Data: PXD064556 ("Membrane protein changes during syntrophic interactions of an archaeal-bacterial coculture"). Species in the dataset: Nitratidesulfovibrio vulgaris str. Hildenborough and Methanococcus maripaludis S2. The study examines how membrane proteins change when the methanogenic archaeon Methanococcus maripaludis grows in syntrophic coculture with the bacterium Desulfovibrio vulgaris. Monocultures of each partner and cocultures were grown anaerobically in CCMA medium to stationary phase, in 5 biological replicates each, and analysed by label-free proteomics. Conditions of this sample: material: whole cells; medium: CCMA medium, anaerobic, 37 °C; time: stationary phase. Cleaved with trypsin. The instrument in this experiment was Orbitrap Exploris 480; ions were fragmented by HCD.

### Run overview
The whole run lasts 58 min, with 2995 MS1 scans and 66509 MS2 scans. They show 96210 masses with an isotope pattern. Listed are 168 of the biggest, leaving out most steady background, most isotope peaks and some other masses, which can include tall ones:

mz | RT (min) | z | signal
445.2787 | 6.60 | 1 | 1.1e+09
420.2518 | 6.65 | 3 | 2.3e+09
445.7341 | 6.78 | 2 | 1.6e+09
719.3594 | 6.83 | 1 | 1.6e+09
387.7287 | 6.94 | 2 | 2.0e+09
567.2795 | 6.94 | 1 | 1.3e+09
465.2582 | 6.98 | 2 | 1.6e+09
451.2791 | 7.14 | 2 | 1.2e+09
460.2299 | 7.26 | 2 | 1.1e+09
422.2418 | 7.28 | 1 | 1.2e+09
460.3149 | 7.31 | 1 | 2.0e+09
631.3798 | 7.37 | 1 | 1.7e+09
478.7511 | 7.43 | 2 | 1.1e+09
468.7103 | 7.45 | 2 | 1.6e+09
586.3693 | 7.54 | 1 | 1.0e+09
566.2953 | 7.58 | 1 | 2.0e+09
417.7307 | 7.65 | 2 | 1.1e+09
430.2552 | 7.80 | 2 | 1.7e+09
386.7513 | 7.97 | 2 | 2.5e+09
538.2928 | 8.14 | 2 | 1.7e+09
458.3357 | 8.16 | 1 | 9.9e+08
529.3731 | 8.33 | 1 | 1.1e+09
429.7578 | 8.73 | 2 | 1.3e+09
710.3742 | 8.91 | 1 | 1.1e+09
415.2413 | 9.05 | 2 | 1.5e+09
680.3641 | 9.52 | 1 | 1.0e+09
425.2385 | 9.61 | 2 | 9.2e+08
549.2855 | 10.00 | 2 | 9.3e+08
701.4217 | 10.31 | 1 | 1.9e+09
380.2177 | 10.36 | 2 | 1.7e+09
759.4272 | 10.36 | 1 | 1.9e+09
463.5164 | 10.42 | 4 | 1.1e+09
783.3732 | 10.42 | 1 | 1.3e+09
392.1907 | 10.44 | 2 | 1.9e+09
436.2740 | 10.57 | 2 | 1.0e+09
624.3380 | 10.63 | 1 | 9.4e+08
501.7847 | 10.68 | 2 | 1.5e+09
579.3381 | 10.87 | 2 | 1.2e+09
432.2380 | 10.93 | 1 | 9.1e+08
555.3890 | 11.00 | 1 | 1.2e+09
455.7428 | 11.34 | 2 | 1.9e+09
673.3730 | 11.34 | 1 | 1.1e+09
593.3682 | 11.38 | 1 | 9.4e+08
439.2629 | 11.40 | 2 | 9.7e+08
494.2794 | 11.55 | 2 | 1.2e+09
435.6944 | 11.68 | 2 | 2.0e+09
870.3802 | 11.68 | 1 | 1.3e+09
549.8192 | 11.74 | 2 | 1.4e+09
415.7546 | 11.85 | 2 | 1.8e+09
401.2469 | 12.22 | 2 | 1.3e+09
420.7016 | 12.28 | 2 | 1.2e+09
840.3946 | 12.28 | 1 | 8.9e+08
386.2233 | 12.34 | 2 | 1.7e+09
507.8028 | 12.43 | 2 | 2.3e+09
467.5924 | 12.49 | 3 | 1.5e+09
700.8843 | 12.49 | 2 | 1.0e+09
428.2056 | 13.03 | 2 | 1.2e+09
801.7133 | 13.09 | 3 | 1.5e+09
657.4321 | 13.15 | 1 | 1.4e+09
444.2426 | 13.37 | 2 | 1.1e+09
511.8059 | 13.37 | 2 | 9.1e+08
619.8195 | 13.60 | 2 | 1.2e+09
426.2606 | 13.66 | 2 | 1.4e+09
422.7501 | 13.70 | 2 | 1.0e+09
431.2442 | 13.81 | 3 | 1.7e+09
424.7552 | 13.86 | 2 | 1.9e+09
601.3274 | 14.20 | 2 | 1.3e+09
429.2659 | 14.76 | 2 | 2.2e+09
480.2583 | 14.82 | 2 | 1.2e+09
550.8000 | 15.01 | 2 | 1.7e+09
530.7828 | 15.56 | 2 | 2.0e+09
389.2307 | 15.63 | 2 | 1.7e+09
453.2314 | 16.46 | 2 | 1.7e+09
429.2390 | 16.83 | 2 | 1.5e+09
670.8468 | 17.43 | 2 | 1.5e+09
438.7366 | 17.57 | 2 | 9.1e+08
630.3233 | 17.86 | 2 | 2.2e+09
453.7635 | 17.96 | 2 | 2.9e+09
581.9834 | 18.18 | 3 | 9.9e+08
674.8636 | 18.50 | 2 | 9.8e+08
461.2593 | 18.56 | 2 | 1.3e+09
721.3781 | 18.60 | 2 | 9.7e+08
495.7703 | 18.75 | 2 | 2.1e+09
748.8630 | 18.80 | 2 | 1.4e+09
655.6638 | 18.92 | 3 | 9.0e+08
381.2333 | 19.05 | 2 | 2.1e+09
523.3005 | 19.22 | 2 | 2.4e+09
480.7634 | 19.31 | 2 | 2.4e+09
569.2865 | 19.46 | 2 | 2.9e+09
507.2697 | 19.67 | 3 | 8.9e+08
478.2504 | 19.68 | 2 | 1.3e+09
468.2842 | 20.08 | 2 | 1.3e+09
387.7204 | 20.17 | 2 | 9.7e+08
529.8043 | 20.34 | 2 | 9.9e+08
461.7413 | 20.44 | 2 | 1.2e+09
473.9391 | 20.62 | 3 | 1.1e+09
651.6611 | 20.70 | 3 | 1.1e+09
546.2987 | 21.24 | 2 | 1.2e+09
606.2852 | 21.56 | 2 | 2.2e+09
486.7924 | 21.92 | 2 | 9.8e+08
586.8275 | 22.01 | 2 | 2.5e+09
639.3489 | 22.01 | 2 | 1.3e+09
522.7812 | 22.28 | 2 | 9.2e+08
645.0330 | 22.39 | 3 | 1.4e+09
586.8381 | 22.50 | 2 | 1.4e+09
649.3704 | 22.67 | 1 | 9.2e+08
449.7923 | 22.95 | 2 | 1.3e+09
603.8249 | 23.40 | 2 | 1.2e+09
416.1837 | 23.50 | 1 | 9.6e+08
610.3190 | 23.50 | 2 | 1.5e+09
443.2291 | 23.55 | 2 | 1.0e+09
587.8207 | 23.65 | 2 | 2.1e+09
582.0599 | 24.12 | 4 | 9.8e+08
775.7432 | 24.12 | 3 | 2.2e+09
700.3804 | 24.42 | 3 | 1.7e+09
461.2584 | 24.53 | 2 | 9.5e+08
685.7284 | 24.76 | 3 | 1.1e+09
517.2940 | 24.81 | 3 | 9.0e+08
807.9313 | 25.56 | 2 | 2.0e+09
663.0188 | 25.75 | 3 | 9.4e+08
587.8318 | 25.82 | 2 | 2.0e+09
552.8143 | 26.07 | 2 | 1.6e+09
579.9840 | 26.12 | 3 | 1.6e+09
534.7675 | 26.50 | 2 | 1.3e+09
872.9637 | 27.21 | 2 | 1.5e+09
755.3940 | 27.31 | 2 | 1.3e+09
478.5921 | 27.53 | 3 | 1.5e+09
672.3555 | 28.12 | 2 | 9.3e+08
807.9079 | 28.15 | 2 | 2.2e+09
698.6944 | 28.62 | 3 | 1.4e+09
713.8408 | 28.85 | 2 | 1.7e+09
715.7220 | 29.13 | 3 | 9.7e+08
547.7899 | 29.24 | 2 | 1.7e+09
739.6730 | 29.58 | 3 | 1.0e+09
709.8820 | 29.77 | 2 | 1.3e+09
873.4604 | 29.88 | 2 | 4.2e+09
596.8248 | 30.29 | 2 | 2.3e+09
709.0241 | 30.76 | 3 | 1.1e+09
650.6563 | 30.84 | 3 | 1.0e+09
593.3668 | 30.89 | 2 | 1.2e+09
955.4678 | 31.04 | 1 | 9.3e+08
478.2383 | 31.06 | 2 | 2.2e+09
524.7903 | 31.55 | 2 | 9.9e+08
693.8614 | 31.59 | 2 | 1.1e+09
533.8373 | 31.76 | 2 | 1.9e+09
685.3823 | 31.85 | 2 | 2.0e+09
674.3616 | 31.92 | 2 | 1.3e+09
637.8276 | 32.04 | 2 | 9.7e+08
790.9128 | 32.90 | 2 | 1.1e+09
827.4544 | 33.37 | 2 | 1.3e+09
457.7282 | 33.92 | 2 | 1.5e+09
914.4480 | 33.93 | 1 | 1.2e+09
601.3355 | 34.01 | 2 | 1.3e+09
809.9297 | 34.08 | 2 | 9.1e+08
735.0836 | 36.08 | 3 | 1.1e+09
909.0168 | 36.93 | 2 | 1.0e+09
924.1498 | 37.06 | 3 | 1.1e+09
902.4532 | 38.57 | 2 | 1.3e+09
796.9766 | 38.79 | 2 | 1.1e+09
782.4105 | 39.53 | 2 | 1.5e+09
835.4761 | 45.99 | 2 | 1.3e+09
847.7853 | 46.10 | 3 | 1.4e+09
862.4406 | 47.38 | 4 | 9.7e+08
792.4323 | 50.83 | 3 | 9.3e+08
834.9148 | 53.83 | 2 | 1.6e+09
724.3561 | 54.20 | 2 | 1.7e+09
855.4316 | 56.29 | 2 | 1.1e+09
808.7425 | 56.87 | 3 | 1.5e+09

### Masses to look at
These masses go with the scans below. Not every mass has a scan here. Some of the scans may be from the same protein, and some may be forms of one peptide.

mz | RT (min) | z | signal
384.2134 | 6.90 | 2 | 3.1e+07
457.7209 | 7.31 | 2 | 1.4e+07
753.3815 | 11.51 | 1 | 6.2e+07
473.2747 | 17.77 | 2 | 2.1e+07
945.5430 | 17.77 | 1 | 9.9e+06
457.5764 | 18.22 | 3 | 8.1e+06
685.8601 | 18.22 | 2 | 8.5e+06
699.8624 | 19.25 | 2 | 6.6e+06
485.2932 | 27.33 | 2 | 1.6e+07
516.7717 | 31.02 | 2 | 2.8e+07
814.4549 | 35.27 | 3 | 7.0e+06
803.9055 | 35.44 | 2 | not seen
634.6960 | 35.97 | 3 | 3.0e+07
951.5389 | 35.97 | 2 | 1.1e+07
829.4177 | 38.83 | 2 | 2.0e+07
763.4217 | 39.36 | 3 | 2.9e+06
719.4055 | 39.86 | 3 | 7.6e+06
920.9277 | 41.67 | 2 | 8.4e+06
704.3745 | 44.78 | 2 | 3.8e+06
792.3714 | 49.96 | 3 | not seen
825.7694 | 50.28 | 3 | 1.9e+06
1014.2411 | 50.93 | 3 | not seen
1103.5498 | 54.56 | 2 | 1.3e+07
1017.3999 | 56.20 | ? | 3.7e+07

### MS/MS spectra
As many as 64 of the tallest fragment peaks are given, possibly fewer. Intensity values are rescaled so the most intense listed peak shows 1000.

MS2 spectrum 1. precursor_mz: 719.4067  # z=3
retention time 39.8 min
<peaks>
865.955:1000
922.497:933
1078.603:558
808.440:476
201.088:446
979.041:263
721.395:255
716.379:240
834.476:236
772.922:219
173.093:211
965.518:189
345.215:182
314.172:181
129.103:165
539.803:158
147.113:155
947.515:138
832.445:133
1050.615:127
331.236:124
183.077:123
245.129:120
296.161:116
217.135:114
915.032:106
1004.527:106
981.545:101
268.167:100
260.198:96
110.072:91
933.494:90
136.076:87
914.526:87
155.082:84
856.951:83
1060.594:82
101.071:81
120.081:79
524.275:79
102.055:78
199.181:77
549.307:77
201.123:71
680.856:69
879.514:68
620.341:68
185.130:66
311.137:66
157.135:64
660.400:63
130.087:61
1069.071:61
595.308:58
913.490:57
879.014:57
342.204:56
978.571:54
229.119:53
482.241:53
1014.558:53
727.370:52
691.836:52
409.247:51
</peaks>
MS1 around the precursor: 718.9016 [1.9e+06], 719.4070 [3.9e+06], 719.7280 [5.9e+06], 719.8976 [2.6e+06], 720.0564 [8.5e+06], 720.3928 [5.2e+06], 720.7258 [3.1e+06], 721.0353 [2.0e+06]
Annotated peaks: [(101.071, "imm Q"), (102.055, "a1"), (120.081, "imm F"), (129.103, "y1-H2O"), (130.087, "y1-NH3"), (147.113, "y1"), (173.093, "a2"), (183.077, "b2-H2O"), (201.088, "b2"), (311.137, "b3-H2O"), (345.215, "y3"), (539.803, "b11++"), (549.307, "y5"), (620.341, "y6"), (721.395, "y7"), (834.476, "y8"), (879.014, "y17++"), (879.514, "y17++ 13C"), (914.526, "y18++"), (915.032, "y18++ 13C"), (947.515, "b10-H2O"), (965.518, "b10"), (978.571, "y19++"), (981.545, "y9"), (1050.615, "a11"), (1060.594, "b11-H2O"), (1078.603, "b11")]
Matches: {"EAQAAGRPALIPFLTAGFPTK": "very high, 99%"}
Source protein: Tryptophan synthase alpha chain (trpA, Q72EU7, Nitratidesulfovibrio vulgaris)

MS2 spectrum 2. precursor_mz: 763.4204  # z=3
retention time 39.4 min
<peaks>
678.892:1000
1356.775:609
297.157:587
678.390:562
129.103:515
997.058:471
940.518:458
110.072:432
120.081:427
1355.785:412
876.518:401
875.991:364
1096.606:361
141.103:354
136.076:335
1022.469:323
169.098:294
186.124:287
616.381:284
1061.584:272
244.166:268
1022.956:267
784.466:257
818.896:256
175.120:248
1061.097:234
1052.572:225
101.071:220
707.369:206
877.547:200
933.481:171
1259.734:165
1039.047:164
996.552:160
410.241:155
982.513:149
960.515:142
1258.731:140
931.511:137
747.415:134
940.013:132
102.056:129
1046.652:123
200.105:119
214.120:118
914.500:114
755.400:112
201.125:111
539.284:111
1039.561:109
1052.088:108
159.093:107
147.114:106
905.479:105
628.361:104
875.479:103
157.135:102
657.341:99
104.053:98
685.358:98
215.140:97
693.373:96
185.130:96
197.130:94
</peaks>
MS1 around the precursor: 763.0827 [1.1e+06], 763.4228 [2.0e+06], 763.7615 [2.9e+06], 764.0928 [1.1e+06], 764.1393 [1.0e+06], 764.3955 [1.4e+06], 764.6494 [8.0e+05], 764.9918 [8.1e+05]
Annotated peaks: [(101.071, "imm Q"), (102.056, "imm E"), (110.072, "imm H"), (120.081, "imm F"), (141.103, "a2"), (169.098, "b2"), (175.120, "y1"), (297.157, "b3"), (410.241, "b4"), (539.284, "b5"), (616.381, "y6"), (678.390, "y13++"), (933.481, "b9"), (940.013, "y18++"), (996.552, "y19++"), (1258.731, "y12"), (1259.734, "y12 13C"), (1355.785, "y13")]
Matches: {"PAQLEGLSHPPDAVIFGSALLR": "high, 90%"}
Source protein: Tryptophan synthase alpha chain (trpA, Q72EU7, Nitratidesulfovibrio vulgaris)

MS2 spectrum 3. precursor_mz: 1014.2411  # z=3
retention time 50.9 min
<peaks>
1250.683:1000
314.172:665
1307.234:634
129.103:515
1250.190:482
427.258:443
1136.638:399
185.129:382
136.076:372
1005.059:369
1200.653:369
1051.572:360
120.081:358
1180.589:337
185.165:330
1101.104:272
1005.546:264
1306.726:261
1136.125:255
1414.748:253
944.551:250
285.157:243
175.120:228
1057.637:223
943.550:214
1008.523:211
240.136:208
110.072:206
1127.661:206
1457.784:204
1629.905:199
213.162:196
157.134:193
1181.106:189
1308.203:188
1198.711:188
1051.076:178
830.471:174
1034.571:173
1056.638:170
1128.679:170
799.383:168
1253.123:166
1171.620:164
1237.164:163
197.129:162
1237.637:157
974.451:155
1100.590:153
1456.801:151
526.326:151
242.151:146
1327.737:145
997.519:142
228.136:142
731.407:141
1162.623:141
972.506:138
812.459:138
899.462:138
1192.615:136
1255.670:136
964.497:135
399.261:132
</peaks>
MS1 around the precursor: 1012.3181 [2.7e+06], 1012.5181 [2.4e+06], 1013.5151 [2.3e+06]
Annotated peaks: none made
Matches: unidentified
Part of the spectrum fits: QGVLTAEEAAIIVDGLATVR (2+), giving y1 175.120, b3 285.157, y7 731.407, y8 830.471, y9 943.550, y10 1056.638, y12 1198.711, y14 1456.801

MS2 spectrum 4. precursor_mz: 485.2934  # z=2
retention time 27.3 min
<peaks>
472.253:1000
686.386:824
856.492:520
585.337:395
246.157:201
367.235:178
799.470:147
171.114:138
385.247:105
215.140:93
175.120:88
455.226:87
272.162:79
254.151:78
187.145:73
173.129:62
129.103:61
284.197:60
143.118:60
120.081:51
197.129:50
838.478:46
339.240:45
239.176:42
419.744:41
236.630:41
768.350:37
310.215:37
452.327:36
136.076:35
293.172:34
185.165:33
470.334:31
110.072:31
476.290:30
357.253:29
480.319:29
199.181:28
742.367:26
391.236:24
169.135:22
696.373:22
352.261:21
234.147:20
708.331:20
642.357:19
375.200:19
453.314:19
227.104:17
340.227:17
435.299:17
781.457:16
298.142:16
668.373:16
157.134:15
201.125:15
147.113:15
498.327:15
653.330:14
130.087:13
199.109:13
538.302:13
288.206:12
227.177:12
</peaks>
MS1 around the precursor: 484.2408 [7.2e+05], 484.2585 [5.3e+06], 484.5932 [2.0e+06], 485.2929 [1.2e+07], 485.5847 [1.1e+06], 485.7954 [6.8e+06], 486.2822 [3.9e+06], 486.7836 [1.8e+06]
Annotated peaks: [(143.118, "a2"), (171.114, "b2"), (175.120, "y1"), (187.145, "internal LT-CO"), (197.129, "internal LT-H2O"), (199.109, "internal PE-CO"), (215.140, "internal LT"), (227.104, "internal PE"), (236.630, "y4++"), (246.157, "y2"), (254.151, "internal GLT-H2O"), (272.162, "internal GLT"), (284.197, "b3"), (293.172, "y5++"), (298.142, "internal PEA"), (357.253, "a4"), (367.235, "b4-H2O"), (375.200, "y3"), (385.247, "b4"), (391.236, "y7-H2O++"), (419.744, "y8-H2O++"), (455.226, "y4-NH3"), (470.334, "a5"), (472.253, "y4"), (476.290, "precursor-H2O++"), (480.319, "b5-H2O"), (498.327, "b5"), (585.337, "y5"), (668.373, "y6-H2O"), (686.386, "y6"), (781.457, "y7-H2O"), (799.470, "y7"), (838.478, "y8-H2O"), (856.492, "y8")]
Matches: {"LGLTLPEAR": "very high, 99%"}
Source protein: Hydrogenase expression/formation protein HypD (hypD, Q72F89, Nitratidesulfovibrio vulgaris)

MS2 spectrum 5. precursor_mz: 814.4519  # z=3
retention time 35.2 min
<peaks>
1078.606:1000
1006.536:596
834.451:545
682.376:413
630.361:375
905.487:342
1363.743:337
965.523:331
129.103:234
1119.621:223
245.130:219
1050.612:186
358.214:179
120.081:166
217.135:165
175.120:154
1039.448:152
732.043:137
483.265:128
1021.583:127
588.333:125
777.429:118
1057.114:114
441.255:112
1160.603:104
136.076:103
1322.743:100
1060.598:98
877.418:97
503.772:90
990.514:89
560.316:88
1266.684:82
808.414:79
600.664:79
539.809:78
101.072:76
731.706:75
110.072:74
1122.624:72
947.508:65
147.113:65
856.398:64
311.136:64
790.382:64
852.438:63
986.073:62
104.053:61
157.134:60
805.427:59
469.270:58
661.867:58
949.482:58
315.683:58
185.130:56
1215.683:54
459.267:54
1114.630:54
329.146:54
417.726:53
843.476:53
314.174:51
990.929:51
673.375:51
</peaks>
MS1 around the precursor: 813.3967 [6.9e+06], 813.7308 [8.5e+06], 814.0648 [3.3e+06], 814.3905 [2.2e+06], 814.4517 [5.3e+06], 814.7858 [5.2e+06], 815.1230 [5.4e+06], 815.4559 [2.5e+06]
Compared with scan 1, the neutral mass is about 285.14 Da heavier. Shared peaks include scan 1's b10, b11 and b11++. Shifted by that mass: scan 1's y3 to 630.361 (y5 here), y5 to 834.451 (y7 here), y6 to 905.487 (y8 here), y7 to 1006.536 (y9 here), y8 to 1119.621 (y10 here).
Annotated peaks: [(101.072, "imm Q"), (120.081, "imm F"), (157.134, "internal AL-CO"), (175.120, "y1"), (185.130, "internal AL"), (217.135, "internal PF-CO"), (245.130, "internal PF"), (311.136, "b3-H2O"), (315.683, "y5++"), (329.146, "b3"), (358.214, "internal IPF"), (417.726, "y7++"), (483.265, "b10++"), (503.772, "y9++"), (539.809, "b11++"), (560.316, "y10++"), (588.333, "b12++"), (630.361, "y5"), (661.867, "b13++"), (673.375, "y12-H2O++"), (682.376, "y12++"), (777.429, "y6"), (834.451, "y7"), (852.438, "b9"), (905.487, "y8"), (947.508, "b10-H2O"), (965.523, "b10"), (986.073, "y18++"), (1006.536, "y9"), (1021.583, "y19++"), (1050.612, "a11"), (1057.114, "y20++"), (1060.598, "b11-H2O"), (1078.606, "b11"), (1119.621, "y10"), (1266.684, "y11"), (1363.743, "y12")]
Matches: {"EAQAAGRPALIPFLTAGFPTKER": "very high, 99%"}
Source protein: Tryptophan synthase alpha chain (trpA, Q72EU7, Nitratidesulfovibrio vulgaris)

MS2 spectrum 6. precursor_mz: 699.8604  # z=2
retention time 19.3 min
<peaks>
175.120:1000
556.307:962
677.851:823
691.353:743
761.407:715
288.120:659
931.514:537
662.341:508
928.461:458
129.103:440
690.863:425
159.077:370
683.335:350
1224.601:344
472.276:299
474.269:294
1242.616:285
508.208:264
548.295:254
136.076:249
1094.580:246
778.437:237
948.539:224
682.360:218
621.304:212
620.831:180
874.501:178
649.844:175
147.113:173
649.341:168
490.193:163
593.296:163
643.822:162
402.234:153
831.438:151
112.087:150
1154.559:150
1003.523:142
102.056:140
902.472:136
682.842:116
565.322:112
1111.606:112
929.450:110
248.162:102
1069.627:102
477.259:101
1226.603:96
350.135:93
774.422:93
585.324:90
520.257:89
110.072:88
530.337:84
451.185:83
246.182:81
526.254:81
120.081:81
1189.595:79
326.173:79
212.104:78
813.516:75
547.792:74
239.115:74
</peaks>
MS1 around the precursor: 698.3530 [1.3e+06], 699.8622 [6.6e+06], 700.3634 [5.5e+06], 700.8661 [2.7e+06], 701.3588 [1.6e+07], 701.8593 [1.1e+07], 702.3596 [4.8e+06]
Annotated peaks: [(102.056, "imm E"), (112.087, "imm R-NH3"), (136.076, "imm Y"), (159.077, "b2"), (175.120, "y1"), (288.120, "b3"), (350.135, "internal GEY"), (451.185, "b4"), (477.259, "y3-NH3"), (490.193, "b5-H2O"), (508.208, "b5"), (547.792, "y9-NH3++"), (548.295, "y4-NH3"), (556.307, "y9++"), (565.322, "y4"), (620.831, "y10++"), (649.341, "y11++"), (649.844, "y11++ 13C"), (662.341, "y5-NH3"), (690.863, "precursor-H2O++"), (691.353, "precursor-NH3++"), (761.407, "y6-NH3"), (778.437, "y6"), (874.501, "y7-NH3"), (931.514, "y8-NH3"), (948.539, "y8"), (1094.580, "y9-NH3"), (1111.606, "y9"), (1224.601, "b11")]
Matches: {"TGEYGIVNAYRR": "very high, 99%"}
Source protein: Hydrogenase expression/formation protein HypD (hypD, Q72F89, Nitratidesulfovibrio vulgaris)

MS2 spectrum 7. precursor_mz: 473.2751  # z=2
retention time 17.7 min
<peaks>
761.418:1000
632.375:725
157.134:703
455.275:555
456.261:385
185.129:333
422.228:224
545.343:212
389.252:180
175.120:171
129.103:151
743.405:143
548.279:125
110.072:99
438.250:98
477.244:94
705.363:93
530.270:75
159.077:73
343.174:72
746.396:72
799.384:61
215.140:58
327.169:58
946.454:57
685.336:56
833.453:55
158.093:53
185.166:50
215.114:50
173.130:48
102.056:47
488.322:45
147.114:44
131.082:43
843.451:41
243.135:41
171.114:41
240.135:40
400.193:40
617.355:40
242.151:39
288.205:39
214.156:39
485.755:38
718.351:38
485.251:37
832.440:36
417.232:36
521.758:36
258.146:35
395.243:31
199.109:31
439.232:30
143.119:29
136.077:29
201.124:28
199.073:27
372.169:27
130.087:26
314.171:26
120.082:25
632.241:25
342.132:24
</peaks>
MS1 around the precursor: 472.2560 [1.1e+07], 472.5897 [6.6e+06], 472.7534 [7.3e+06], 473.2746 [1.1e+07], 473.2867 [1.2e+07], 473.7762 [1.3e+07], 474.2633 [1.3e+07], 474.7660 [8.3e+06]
Annotated peaks: [(102.056, "imm E"), (157.134, "a2"), (158.093, "y1-NH3"), (173.130, "internal VT-CO"), (175.120, "y1"), (185.129, "b2"), (201.124, "internal VT"), (215.140, "internal TL"), (240.135, "internal GVT-H2O"), (243.135, "internal LE"), (258.146, "internal GVT"), (288.205, "y2"), (314.171, "b3"), (389.252, "y3"), (488.322, "y4"), (545.343, "y5"), (632.375, "y6"), (743.405, "y7-H2O"), (761.418, "y7")]
Matches: {"ALESGVTLR": "very high, 99%"}
Source protein: Tryptophan synthase alpha chain (trpA, Q72EU7, Nitratidesulfovibrio vulgaris)

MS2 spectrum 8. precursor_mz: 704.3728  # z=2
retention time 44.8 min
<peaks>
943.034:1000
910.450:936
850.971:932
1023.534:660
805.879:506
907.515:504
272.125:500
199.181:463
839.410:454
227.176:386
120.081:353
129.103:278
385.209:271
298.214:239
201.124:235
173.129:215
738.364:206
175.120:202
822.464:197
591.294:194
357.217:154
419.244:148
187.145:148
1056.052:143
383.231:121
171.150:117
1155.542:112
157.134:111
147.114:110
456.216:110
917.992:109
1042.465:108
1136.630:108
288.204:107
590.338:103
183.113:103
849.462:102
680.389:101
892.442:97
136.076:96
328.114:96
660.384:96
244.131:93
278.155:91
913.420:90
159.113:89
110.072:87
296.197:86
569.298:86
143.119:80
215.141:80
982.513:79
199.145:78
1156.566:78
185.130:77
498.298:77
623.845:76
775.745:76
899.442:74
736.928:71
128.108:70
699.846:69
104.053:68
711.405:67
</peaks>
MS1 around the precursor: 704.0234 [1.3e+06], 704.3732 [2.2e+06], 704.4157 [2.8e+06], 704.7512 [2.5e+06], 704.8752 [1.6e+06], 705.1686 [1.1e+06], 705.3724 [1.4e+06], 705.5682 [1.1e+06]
Annotated peaks: [(104.053, "imm M"), (120.081, "imm F"), (175.120, "y1"), (244.131, "a3"), (272.125, "b3"), (298.214, "internal IIA"), (357.217, "a4"), (385.209, "b4"), (419.244, "y3"), (498.298, "b5"), (591.294, "y5"), (738.364, "y6"), (839.410, "y7"), (892.442, "y8-H2O"), (910.450, "y8"), (1023.534, "y9")]
Matches: {"GDVIIATFGDLMR": "very high, 99%"}
Source protein: Hydrogenase expression/formation protein HypD (hypD, Q72F89, Nitratidesulfovibrio vulgaris)

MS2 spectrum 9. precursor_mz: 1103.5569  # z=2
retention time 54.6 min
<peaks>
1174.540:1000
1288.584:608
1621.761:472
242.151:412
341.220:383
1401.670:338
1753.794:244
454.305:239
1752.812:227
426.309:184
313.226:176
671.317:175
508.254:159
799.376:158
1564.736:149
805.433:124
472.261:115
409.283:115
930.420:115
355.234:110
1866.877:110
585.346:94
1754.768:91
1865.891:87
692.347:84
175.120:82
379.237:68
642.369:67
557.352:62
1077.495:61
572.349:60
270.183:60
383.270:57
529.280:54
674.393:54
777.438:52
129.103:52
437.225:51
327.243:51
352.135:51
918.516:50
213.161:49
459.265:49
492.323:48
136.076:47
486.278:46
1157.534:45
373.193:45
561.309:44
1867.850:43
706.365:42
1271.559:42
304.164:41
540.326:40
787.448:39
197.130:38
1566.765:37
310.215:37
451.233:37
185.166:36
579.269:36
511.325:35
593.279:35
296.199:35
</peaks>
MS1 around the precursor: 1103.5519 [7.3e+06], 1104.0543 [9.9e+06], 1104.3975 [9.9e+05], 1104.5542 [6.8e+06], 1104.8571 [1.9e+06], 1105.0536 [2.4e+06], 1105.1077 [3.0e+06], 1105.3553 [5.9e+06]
Annotated peaks: [(136.076, "imm Y"), (175.120, "y1"), (185.166, "internal LV-CO"), (213.161, "internal LV"), (242.151, "b3"), (270.183, "internal GLV"), (304.164, "y2"), (313.226, "a4"), (341.220, "b4"), (352.135, "internal MGY"), (383.270, "internal GLVL"), (426.309, "a5"), (451.233, "y3"), (454.305, "b5"), (472.261, "internal LNPF"), (508.254, "y4"), (557.352, "a6"), (585.346, "b6"), (642.369, "b7"), (671.317, "y5"), (777.438, "a8"), (799.376, "y6"), (805.433, "b8"), (918.516, "b9"), (930.420, "y7"), (1077.495, "y8"), (1174.540, "y9"), (1271.559, "y10-NH3"), (1288.584, "y10"), (1401.670, "y11"), (1564.736, "y12"), (1621.761, "y13"), (1752.812, "y14"), (1865.891, "y15")]
Matches: {"AGLVLMGYLNPFMQYGFER": "very high, 99%"}
Source protein: Tryptophan synthase alpha chain (trpA, Q72EU7, Nitratidesulfovibrio vulgaris)

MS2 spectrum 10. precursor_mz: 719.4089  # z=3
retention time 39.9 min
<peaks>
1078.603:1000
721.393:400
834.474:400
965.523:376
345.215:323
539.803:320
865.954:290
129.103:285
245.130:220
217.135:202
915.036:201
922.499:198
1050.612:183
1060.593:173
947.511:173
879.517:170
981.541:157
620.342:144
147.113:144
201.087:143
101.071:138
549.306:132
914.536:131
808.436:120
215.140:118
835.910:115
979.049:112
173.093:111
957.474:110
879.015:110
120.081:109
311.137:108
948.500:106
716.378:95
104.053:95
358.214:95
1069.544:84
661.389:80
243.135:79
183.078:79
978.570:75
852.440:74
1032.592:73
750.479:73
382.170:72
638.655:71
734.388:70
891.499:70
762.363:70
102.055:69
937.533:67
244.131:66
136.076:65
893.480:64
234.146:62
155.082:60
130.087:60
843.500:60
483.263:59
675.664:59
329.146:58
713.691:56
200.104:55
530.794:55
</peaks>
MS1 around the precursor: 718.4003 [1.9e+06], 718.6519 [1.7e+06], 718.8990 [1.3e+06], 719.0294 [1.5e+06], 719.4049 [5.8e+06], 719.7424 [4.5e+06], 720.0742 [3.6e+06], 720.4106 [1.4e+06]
Same precursor as scan 1 and at about the same time. The peaks in common include that scan's y5, y6, y7, y8, y9, y17++, y18++ and y19++.
Annotated peaks: [(101.071, "imm Q"), (102.055, "a1"), (120.081, "imm F"), (129.103, "y1-H2O"), (130.087, "y1-NH3"), (147.113, "y1"), (173.093, "a2"), (183.078, "b2-H2O"), (200.104, "internal AQ"), (201.087, "b2"), (215.140, "internal LT"), (217.135, "internal PF-CO"), (245.130, "internal PF"), (311.137, "b3-H2O"), (329.146, "b3"), (345.215, "y3"), (358.214, "internal IPF"), (382.170, "b4-H2O"), (483.263, "b10++"), (530.794, "b11-H2O++"), (539.803, "b11++"), (549.306, "y5"), (620.342, "y6"), (721.393, "y7"), (834.474, "y8"), (843.500, "y16++"), (852.440, "b9"), (879.015, "y17++"), (879.517, "y17++ 13C"), (914.536, "y18++"), (915.036, "y18++ 13C"), (947.511, "b10-H2O"), (948.500, "b10-NH3"), (965.523, "b10"), (978.570, "y19++"), (981.541, "y9"), (1050.612, "a11"), (1060.593, "b11-H2O"), (1078.603, "b11")]
Matches: {"EAQAAGRPALIPFLTAGFPTK": "very high, 99%"}
Source protein: Tryptophan synthase alpha chain (trpA, Q72EU7, Nitratidesulfovibrio vulgaris)

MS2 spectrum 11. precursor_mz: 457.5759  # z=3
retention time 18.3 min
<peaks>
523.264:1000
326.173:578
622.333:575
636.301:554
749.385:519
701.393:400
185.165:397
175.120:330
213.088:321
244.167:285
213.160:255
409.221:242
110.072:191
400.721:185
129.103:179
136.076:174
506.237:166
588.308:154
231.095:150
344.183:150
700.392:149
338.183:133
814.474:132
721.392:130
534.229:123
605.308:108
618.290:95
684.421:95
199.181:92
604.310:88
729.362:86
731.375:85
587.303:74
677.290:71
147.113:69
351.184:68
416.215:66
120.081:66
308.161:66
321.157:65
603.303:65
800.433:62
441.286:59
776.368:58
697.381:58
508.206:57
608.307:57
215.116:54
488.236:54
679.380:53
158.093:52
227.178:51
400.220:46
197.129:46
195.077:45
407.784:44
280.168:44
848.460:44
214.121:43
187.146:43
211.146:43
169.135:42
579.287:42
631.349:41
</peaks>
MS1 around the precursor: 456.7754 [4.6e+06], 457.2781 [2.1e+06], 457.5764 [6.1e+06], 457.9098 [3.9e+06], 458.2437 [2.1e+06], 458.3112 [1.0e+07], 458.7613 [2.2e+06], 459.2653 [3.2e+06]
Annotated peaks: [(136.076, "imm Y"), (158.093, "y1-NH3"), (175.120, "y1"), (185.165, "internal IV-CO"), (213.160, "internal IV"), (214.121, "internal VN"), (321.157, "y2-NH3"), (338.183, "y2"), (409.221, "y3"), (416.215, "b4"), (506.237, "y4-NH3"), (523.264, "y4"), (605.308, "y5-NH3"), (608.307, "a6"), (618.290, "b6-H2O"), (622.333, "y5"), (636.301, "b6"), (721.392, "a7"), (731.375, "b7-H2O"), (749.385, "b7"), (848.460, "b8")]
Matches: {"KTGEYGIVNAYR": "very high, 99%"}
Source protein: Hydrogenase expression/formation protein HypD (hypD, Q72F89, Nitratidesulfovibrio vulgaris)

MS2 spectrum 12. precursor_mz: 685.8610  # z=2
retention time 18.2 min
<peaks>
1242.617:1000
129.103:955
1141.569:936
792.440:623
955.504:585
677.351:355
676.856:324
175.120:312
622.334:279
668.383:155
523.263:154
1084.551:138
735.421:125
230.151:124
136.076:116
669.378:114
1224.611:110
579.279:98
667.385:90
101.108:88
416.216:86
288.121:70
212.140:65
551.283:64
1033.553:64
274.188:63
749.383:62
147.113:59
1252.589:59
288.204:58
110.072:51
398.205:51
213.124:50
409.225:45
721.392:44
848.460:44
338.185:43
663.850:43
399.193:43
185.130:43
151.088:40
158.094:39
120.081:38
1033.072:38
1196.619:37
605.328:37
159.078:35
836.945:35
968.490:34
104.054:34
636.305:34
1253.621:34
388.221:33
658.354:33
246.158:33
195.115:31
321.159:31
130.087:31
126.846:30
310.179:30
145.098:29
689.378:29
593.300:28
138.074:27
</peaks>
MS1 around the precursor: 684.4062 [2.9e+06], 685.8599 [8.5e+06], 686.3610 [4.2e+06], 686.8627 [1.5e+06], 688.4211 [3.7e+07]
The same neutral mass as scan 11, in a different charge state and at about the same time. The peaks in common include that scan's b6, b7, b8, y1, y2, y3, y4 and y5.
Annotated peaks: [(101.108, "a1"), (136.076, "imm Y"), (158.094, "y1-NH3"), (159.078, "internal TG"), (175.120, "y1"), (212.140, "b2-H2O"), (213.124, "b2-NH3"), (230.151, "b2"), (288.121, "internal TGE"), (321.159, "y2-NH3"), (338.185, "y2"), (388.221, "a4"), (398.205, "b4-H2O"), (399.193, "b4-NH3"), (409.225, "y3"), (416.216, "b4"), (523.263, "y4"), (551.283, "a5"), (579.279, "b5"), (622.334, "y5"), (636.305, "b6"), (676.856, "precursor-H2O++"), (677.351, "precursor-NH3++"), (721.392, "a7"), (735.421, "y6"), (749.383, "b7"), (792.440, "y7"), (848.460, "b8"), (955.504, "y8"), (1084.551, "y9"), (1141.569, "y10"), (1224.611, "y11-H2O"), (1242.617, "y11")]
Matches: {"KTGEYGIVNAYR": "very high, 99%"}
Source protein: Hydrogenase expression/formation protein HypD (hypD, Q72F89, Nitratidesulfovibrio vulgaris)

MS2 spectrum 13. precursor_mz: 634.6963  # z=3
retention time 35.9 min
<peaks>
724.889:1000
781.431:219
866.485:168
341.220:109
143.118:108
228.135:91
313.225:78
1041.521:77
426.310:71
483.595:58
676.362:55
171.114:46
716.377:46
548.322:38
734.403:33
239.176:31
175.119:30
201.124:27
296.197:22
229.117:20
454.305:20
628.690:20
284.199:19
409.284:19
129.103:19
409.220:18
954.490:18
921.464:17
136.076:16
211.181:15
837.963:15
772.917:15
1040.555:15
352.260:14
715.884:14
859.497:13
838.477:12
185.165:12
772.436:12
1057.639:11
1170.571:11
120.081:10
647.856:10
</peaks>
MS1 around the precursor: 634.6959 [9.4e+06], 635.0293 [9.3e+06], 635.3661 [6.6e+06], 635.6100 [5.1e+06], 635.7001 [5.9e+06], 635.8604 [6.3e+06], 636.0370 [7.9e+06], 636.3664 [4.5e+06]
Annotated peaks: [(120.081, "imm F"), (136.076, "imm Y"), (143.118, "a2"), (171.114, "b2"), (175.119, "y1"), (228.135, "b3"), (284.199, "internal IGL"), (313.225, "a4"), (341.220, "b4"), (409.220, "y3"), (426.310, "a5"), (454.305, "b5"), (628.690, "precursor-H2O+++"), (647.856, "y11++"), (676.362, "y12++"), (715.884, "y13-H2O++"), (716.377, "y13-NH3++"), (724.889, "y13++"), (772.917, "y14-NH3++"), (781.431, "y14++"), (866.485, "y16++"), (921.464, "y7-NH3")]
Matches: {"GIGLLPGSGLVFRPEYAR": "high, 90%"}
Source protein: Hydrogenase expression/formation protein HypD (hypD, Q72F89, Nitratidesulfovibrio vulgaris)

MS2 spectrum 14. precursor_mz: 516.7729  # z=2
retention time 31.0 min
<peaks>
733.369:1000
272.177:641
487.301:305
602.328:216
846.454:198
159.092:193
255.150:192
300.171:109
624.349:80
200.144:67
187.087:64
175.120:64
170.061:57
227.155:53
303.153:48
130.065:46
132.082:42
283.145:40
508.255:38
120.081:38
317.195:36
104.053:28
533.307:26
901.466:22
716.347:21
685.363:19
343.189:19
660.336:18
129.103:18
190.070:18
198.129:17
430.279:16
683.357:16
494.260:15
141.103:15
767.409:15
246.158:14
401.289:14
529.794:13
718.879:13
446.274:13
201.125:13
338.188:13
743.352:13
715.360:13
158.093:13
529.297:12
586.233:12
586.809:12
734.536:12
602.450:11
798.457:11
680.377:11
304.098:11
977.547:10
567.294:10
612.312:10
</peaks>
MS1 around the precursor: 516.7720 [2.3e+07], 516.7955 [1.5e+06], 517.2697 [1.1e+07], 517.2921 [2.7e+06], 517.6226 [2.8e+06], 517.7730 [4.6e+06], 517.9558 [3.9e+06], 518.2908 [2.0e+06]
Annotated peaks: [(104.053, "imm M"), (158.093, "y1-NH3"), (159.092, "imm W"), (175.120, "y1"), (246.158, "y2"), (272.177, "a2"), (300.171, "b2"), (304.098, "internal MDG"), (317.195, "y3"), (430.279, "y4"), (487.301, "y5"), (508.255, "precursor-NH3++"), (602.328, "y6"), (715.360, "y7-H2O"), (716.347, "b6"), (733.369, "y7"), (846.454, "y8")]
Matches: {"WIMDGLAAR": "very high, 99%"}
Source protein: Tryptophan synthase alpha chain (trpA, Q72EU7, Nitratidesulfovibrio vulgaris)

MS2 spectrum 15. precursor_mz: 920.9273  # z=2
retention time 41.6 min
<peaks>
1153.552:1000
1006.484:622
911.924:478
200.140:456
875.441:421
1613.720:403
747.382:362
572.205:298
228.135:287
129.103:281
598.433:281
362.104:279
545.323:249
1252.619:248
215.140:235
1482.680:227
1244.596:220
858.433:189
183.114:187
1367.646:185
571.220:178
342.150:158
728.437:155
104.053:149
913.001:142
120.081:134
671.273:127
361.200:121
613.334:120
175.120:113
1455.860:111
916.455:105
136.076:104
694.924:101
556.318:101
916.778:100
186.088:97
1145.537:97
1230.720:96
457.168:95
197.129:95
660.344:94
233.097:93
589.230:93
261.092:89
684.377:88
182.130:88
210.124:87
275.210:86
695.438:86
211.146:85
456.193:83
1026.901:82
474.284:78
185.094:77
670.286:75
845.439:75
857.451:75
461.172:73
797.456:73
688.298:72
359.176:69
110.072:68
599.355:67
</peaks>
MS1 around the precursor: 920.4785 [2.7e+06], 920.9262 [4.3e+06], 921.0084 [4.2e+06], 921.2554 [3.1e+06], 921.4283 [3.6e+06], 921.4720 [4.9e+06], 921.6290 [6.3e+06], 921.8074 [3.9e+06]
Annotated peaks: [(104.053, "imm M"), (120.081, "imm F"), (175.120, "y1"), (200.140, "a2"), (210.124, "b2-H2O"), (228.135, "b2"), (342.150, "b3-NH3"), (359.176, "b3"), (361.200, "y2"), (362.104, "internal MDD"), (456.193, "b4-H2O"), (461.172, "internal VMDD"), (474.284, "y3"), (545.323, "y4"), (571.220, "b5-H2O"), (572.205, "b5-NH3"), (589.230, "b5"), (660.344, "y5"), (670.286, "b6-H2O"), (671.273, "b6-NH3"), (688.298, "b6"), (747.382, "y6"), (875.441, "y7"), (911.924, "precursor-H2O++"), (1006.484, "y8"), (1153.552, "y9"), (1252.619, "y10"), (1367.646, "y11"), (1482.680, "y12"), (1613.720, "y13")]
Matches: {"QVMDDVFMQSDALWR": "very high, 99%"}
Source protein: Hydrogenase expression/formation protein HypD (hypD, Q72F89, Nitratidesulfovibrio vulgaris)

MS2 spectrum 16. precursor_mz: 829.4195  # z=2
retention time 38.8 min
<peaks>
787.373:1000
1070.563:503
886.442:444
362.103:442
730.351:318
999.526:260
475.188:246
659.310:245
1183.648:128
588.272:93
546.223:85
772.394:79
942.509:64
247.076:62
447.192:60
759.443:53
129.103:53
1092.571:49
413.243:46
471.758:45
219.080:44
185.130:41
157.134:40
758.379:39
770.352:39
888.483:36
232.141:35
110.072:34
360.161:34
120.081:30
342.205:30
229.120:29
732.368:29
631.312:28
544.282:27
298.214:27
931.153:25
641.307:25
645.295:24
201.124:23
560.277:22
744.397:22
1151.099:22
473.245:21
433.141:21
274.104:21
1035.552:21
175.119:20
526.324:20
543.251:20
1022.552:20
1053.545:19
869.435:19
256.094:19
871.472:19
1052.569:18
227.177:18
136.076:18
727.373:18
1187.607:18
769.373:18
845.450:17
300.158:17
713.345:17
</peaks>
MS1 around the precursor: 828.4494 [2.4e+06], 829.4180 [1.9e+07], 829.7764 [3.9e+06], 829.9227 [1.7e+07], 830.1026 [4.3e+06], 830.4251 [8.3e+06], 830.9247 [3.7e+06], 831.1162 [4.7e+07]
Annotated peaks: [(175.119, "y1"), (201.124, "internal DL-CO"), (219.080, "a2"), (227.177, "internal LI"), (229.120, "internal DL"), (232.141, "y2"), (247.076, "b2"), (298.214, "internal LIA"), (342.205, "internal DLI"), (360.161, "internal MDL"), (362.103, "b3"), (413.243, "internal DLIA"), (447.192, "a4"), (473.245, "internal MDLI"), (475.188, "b4"), (560.277, "a5"), (588.272, "b5"), (631.312, "a6"), (659.310, "b6"), (730.351, "y7"), (744.397, "a7"), (770.352, "y8-NH3"), (772.394, "b7"), (787.373, "y8"), (886.442, "y9"), (999.526, "y10"), (1053.545, "y11-NH3"), (1070.563, "y11"), (1183.648, "y12")]
Matches: {"DMDLIALVGPNTGEGR": "very high, 99%"}
Source protein: Tryptophan synthase alpha chain (trpA, Q72EU7, Nitratidesulfovibrio vulgaris)
Probable second peptide in the scan: AIEEPLRQIASNAGFEGSIVVER (3+), giving b2 185.130, y7 759.443, y8 888.483, y9 1035.552, y10 1092.571

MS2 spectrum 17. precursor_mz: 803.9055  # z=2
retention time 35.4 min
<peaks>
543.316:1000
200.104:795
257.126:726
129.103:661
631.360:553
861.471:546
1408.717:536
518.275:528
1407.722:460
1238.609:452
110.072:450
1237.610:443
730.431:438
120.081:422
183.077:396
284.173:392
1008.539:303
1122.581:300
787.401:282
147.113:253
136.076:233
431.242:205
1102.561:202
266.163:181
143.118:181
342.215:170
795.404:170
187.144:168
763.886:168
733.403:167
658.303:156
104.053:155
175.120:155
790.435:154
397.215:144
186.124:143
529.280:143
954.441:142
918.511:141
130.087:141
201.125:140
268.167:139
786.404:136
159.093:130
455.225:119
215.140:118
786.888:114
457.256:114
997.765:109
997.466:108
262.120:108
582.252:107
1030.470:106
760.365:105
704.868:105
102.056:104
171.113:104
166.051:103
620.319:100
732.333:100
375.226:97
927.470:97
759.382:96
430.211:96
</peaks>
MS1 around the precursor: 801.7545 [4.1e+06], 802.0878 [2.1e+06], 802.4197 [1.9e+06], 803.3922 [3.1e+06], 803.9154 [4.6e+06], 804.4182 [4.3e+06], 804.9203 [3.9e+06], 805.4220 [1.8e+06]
Annotated peaks: [(104.053, "imm M"), (110.072, "imm H"), (120.081, "imm F"), (129.103, "y1-H2O"), (130.087, "y1-NH3"), (143.118, "internal GL-CO"), (147.113, "y1"), (171.113, "internal GL"), (183.077, "b2-NH3"), (200.104, "b2"), (201.125, "internal LS"), (257.126, "b3"), (262.120, "internal NF"), (266.163, "y2-H2O"), (284.173, "y2"), (431.242, "y3"), (518.275, "y4"), (582.252, "b6-NH3"), (631.360, "y5"), (730.431, "y6"), (759.382, "y13-H2O++"), (795.404, "precursor-NH3++"), (861.471, "y7"), (1008.539, "y8"), (1122.581, "y9"), (1237.610, "y10"), (1238.609, "y10 13C"), (1407.722, "y12"), (1408.717, "y12 13C")]
Matches: {"AQGLDNFMVLSFHK": "high, 90%"}
Source protein: Hydrogenase expression/formation protein HypD (hypD, Q72F89, Nitratidesulfovibrio vulgaris)

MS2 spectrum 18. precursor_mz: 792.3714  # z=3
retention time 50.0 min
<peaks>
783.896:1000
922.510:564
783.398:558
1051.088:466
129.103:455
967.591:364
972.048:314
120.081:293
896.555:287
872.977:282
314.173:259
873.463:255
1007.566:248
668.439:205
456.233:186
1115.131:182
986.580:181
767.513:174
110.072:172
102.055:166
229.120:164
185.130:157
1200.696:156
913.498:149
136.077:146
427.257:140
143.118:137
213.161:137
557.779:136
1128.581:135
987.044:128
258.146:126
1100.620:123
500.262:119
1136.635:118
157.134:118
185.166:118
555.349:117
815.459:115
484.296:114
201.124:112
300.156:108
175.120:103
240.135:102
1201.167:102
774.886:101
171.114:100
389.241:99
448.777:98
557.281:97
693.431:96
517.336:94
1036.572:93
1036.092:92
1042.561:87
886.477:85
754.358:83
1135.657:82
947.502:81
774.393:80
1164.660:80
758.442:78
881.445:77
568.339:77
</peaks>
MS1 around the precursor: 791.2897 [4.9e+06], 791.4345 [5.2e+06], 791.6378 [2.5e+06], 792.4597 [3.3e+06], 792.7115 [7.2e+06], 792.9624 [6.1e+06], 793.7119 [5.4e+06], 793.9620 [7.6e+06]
Annotated peaks: none made
Matches: none found

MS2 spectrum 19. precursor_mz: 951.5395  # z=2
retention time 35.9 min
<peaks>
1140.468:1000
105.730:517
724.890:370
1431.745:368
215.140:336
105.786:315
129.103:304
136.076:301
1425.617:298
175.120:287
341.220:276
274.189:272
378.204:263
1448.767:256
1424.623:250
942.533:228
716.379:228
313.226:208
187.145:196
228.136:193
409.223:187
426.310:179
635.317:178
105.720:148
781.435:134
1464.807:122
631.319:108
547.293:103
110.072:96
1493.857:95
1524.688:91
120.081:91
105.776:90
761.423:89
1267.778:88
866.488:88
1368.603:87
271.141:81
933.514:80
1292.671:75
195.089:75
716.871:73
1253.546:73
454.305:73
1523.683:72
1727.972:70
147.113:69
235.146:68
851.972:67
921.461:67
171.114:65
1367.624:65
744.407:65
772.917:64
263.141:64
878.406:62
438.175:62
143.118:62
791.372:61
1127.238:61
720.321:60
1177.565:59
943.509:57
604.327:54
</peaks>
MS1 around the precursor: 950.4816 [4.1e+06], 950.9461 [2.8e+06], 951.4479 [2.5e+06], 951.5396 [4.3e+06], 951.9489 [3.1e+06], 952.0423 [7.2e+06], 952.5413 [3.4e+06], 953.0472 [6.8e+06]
Same neutral mass as scan 13, at another charge and at about the same time. Recurring here: scan 13's b3, b4, b5, y1, y3, y13++, y14++ and y16++.
Annotated peaks: [(120.081, "imm F"), (136.076, "imm Y"), (143.118, "a2"), (171.114, "b2"), (175.120, "y1"), (228.136, "b3"), (313.226, "a4"), (341.220, "b4"), (409.223, "y3"), (426.310, "a5"), (454.305, "b5"), (635.317, "y5"), (716.379, "y13-NH3++"), (724.890, "y13++"), (772.917, "y14-NH3++"), (781.435, "y14++"), (866.488, "y16++"), (921.461, "y7-NH3"), (942.533, "precursor-H2O++"), (1431.745, "y13-NH3"), (1448.767, "y13"), (1493.857, "b15"), (1727.972, "b17")]
Matches: {"GIGLLPGSGLVFRPEYAR": "high, 90%"}
Source protein: Hydrogenase expression/formation protein HypD (hypD, Q72F89, Nitratidesulfovibrio vulgaris)

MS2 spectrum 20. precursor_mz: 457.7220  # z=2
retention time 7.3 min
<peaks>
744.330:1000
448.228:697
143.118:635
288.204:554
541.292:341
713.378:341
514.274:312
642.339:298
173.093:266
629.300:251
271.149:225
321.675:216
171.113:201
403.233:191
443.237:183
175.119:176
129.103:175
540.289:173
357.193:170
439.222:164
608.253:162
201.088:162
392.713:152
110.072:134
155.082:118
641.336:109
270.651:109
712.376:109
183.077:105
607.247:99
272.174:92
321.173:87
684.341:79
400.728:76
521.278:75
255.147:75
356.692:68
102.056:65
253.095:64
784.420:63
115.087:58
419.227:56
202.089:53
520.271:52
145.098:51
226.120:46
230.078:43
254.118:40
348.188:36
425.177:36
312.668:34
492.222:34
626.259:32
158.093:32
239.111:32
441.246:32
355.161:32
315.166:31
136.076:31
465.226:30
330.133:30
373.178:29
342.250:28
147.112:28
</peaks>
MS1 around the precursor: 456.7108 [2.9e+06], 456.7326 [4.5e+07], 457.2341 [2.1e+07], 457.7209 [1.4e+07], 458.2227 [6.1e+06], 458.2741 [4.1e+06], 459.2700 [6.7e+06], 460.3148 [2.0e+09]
Annotated peaks: [(143.118, "a2"), (158.093, "y1-NH3"), (171.113, "b2"), (175.119, "y1"), (255.147, "y2-NH3"), (272.174, "y2"), (443.237, "y4"), (514.274, "y5"), (629.300, "y6"), (744.330, "y7")]
Matches: {"AVDDAGNPR": "very high, 99%"}
Source protein: Hydrogenase expression/formation protein HypD (hypD, Q72F89, Nitratidesulfovibrio vulgaris)
Probable second peptide in the scan: EAATHDLR (2+), giving b2 201.088, y2 288.204, y3 403.233, y4 540.289, y5 641.336, y6 712.376

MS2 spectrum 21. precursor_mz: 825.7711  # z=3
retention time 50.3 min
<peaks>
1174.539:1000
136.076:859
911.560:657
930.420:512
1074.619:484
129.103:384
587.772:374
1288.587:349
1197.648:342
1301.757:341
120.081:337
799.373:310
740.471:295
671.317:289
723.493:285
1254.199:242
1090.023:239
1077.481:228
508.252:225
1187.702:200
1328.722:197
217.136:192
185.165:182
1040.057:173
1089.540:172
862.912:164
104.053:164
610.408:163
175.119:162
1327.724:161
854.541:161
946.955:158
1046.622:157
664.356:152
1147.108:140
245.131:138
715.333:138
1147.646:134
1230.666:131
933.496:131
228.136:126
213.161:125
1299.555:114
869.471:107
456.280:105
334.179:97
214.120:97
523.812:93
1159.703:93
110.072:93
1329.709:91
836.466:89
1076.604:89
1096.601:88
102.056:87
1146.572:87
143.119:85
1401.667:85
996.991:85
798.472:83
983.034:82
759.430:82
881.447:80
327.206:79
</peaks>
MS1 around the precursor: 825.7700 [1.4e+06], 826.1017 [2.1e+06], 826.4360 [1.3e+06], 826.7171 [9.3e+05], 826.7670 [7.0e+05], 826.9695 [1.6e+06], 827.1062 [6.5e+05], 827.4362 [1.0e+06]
Compared with scan 9, this peptide measures about 269.19 Da heavier. The peaks in common include that scan's y4, y5, y6, y7, y8, y9, y10 and y11. Shifted by that mass: that scan's b4 to 610.408 (b6 here), b5 to 723.493 (b7 here), b6 to 854.541 (b8 here), b7 to 911.560 (b9 here), b8 to 1074.619 (b10 here).
Annotated peaks: [(102.056, "imm E"), (104.053, "imm M"), (120.081, "imm F"), (136.076, "imm Y"), (175.119, "y1"), (185.165, "internal LV-CO"), (213.161, "internal LV"), (217.136, "internal LM-CO"), (228.136, "internal LN"), (245.131, "internal LM"), (334.179, "internal GYL"), (456.280, "b9++"), (508.252, "y4"), (587.772, "y9++"), (610.408, "b6"), (671.317, "y5"), (723.493, "b7"), (799.373, "y6"), (854.541, "b8"), (911.560, "b9"), (930.420, "y7"), (1046.622, "a10"), (1074.619, "b10"), (1077.481, "y8"), (1159.703, "a11"), (1174.539, "y9"), (1187.702, "b11"), (1288.587, "y10"), (1301.757, "b12"), (1401.667, "y11")]
Matches: {"LRAGLVLMGYLNPFMQYGFER": "very high, 99%"}
Source protein: Tryptophan synthase alpha chain (trpA, Q72EU7, Nitratidesulfovibrio vulgaris)

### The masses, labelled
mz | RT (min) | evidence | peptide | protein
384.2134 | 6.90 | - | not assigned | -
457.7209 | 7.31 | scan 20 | AVDDAGNPR | hypD
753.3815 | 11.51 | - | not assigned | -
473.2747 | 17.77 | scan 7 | ALESGVTLR | trpA
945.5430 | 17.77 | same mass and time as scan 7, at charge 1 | ALESGVTLR | trpA
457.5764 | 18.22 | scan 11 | KTGEYGIVNAYR | hypD
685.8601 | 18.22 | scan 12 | KTGEYGIVNAYR | hypD
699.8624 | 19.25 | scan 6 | TGEYGIVNAYRR | hypD
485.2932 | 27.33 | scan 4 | LGLTLPEAR | hypD
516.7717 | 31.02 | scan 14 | WIMDGLAAR | trpA
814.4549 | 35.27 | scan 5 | EAQAAGRPALIPFLTAGFPTKER | trpA
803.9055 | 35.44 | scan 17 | AQGLDNFMVLSFHK | hypD
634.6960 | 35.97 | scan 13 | GIGLLPGSGLVFRPEYAR | hypD
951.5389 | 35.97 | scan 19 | GIGLLPGSGLVFRPEYAR | hypD
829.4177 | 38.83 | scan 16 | DMDLIALVGPNTGEGR | trpA
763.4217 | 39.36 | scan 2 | PAQLEGLSHPPDAVIFGSALLR | trpA
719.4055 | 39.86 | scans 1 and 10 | EAQAAGRPALIPFLTAGFPTK | trpA
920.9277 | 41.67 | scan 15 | QVMDDVFMQSDALWR | hypD
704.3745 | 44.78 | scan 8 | GDVIIATFGDLMR | hypD
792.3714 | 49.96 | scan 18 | not assigned | -
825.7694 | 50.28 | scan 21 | LRAGLVLMGYLNPFMQYGFER | trpA
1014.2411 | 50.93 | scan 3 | not assigned | -
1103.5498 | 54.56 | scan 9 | AGLVLMGYLNPFMQYGFER | trpA
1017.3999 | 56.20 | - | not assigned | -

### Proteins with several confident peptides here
- Scans 1, 2, 5, 7, 9, 10, 14, 16 and 21: 8 peptides of Tryptophan synthase alpha chain (trpA, Q72EU7, Nitratidesulfovibrio vulgaris). These scans cover residues 12-34, 73-90, 94-114, 148-163 and 218-239 of its 257 residues.
- Scans 4, 6, 8, 11, 12, 13, 15, 17, 19 and 20: 8 peptides of Hydrogenase expression/formation protein HypD (hypD, Q72F89, Nitratidesulfovibrio vulgaris). These scans cover residues 84-96, 159-172, 240-261, 264-296 and 303-311 of its 365 residues.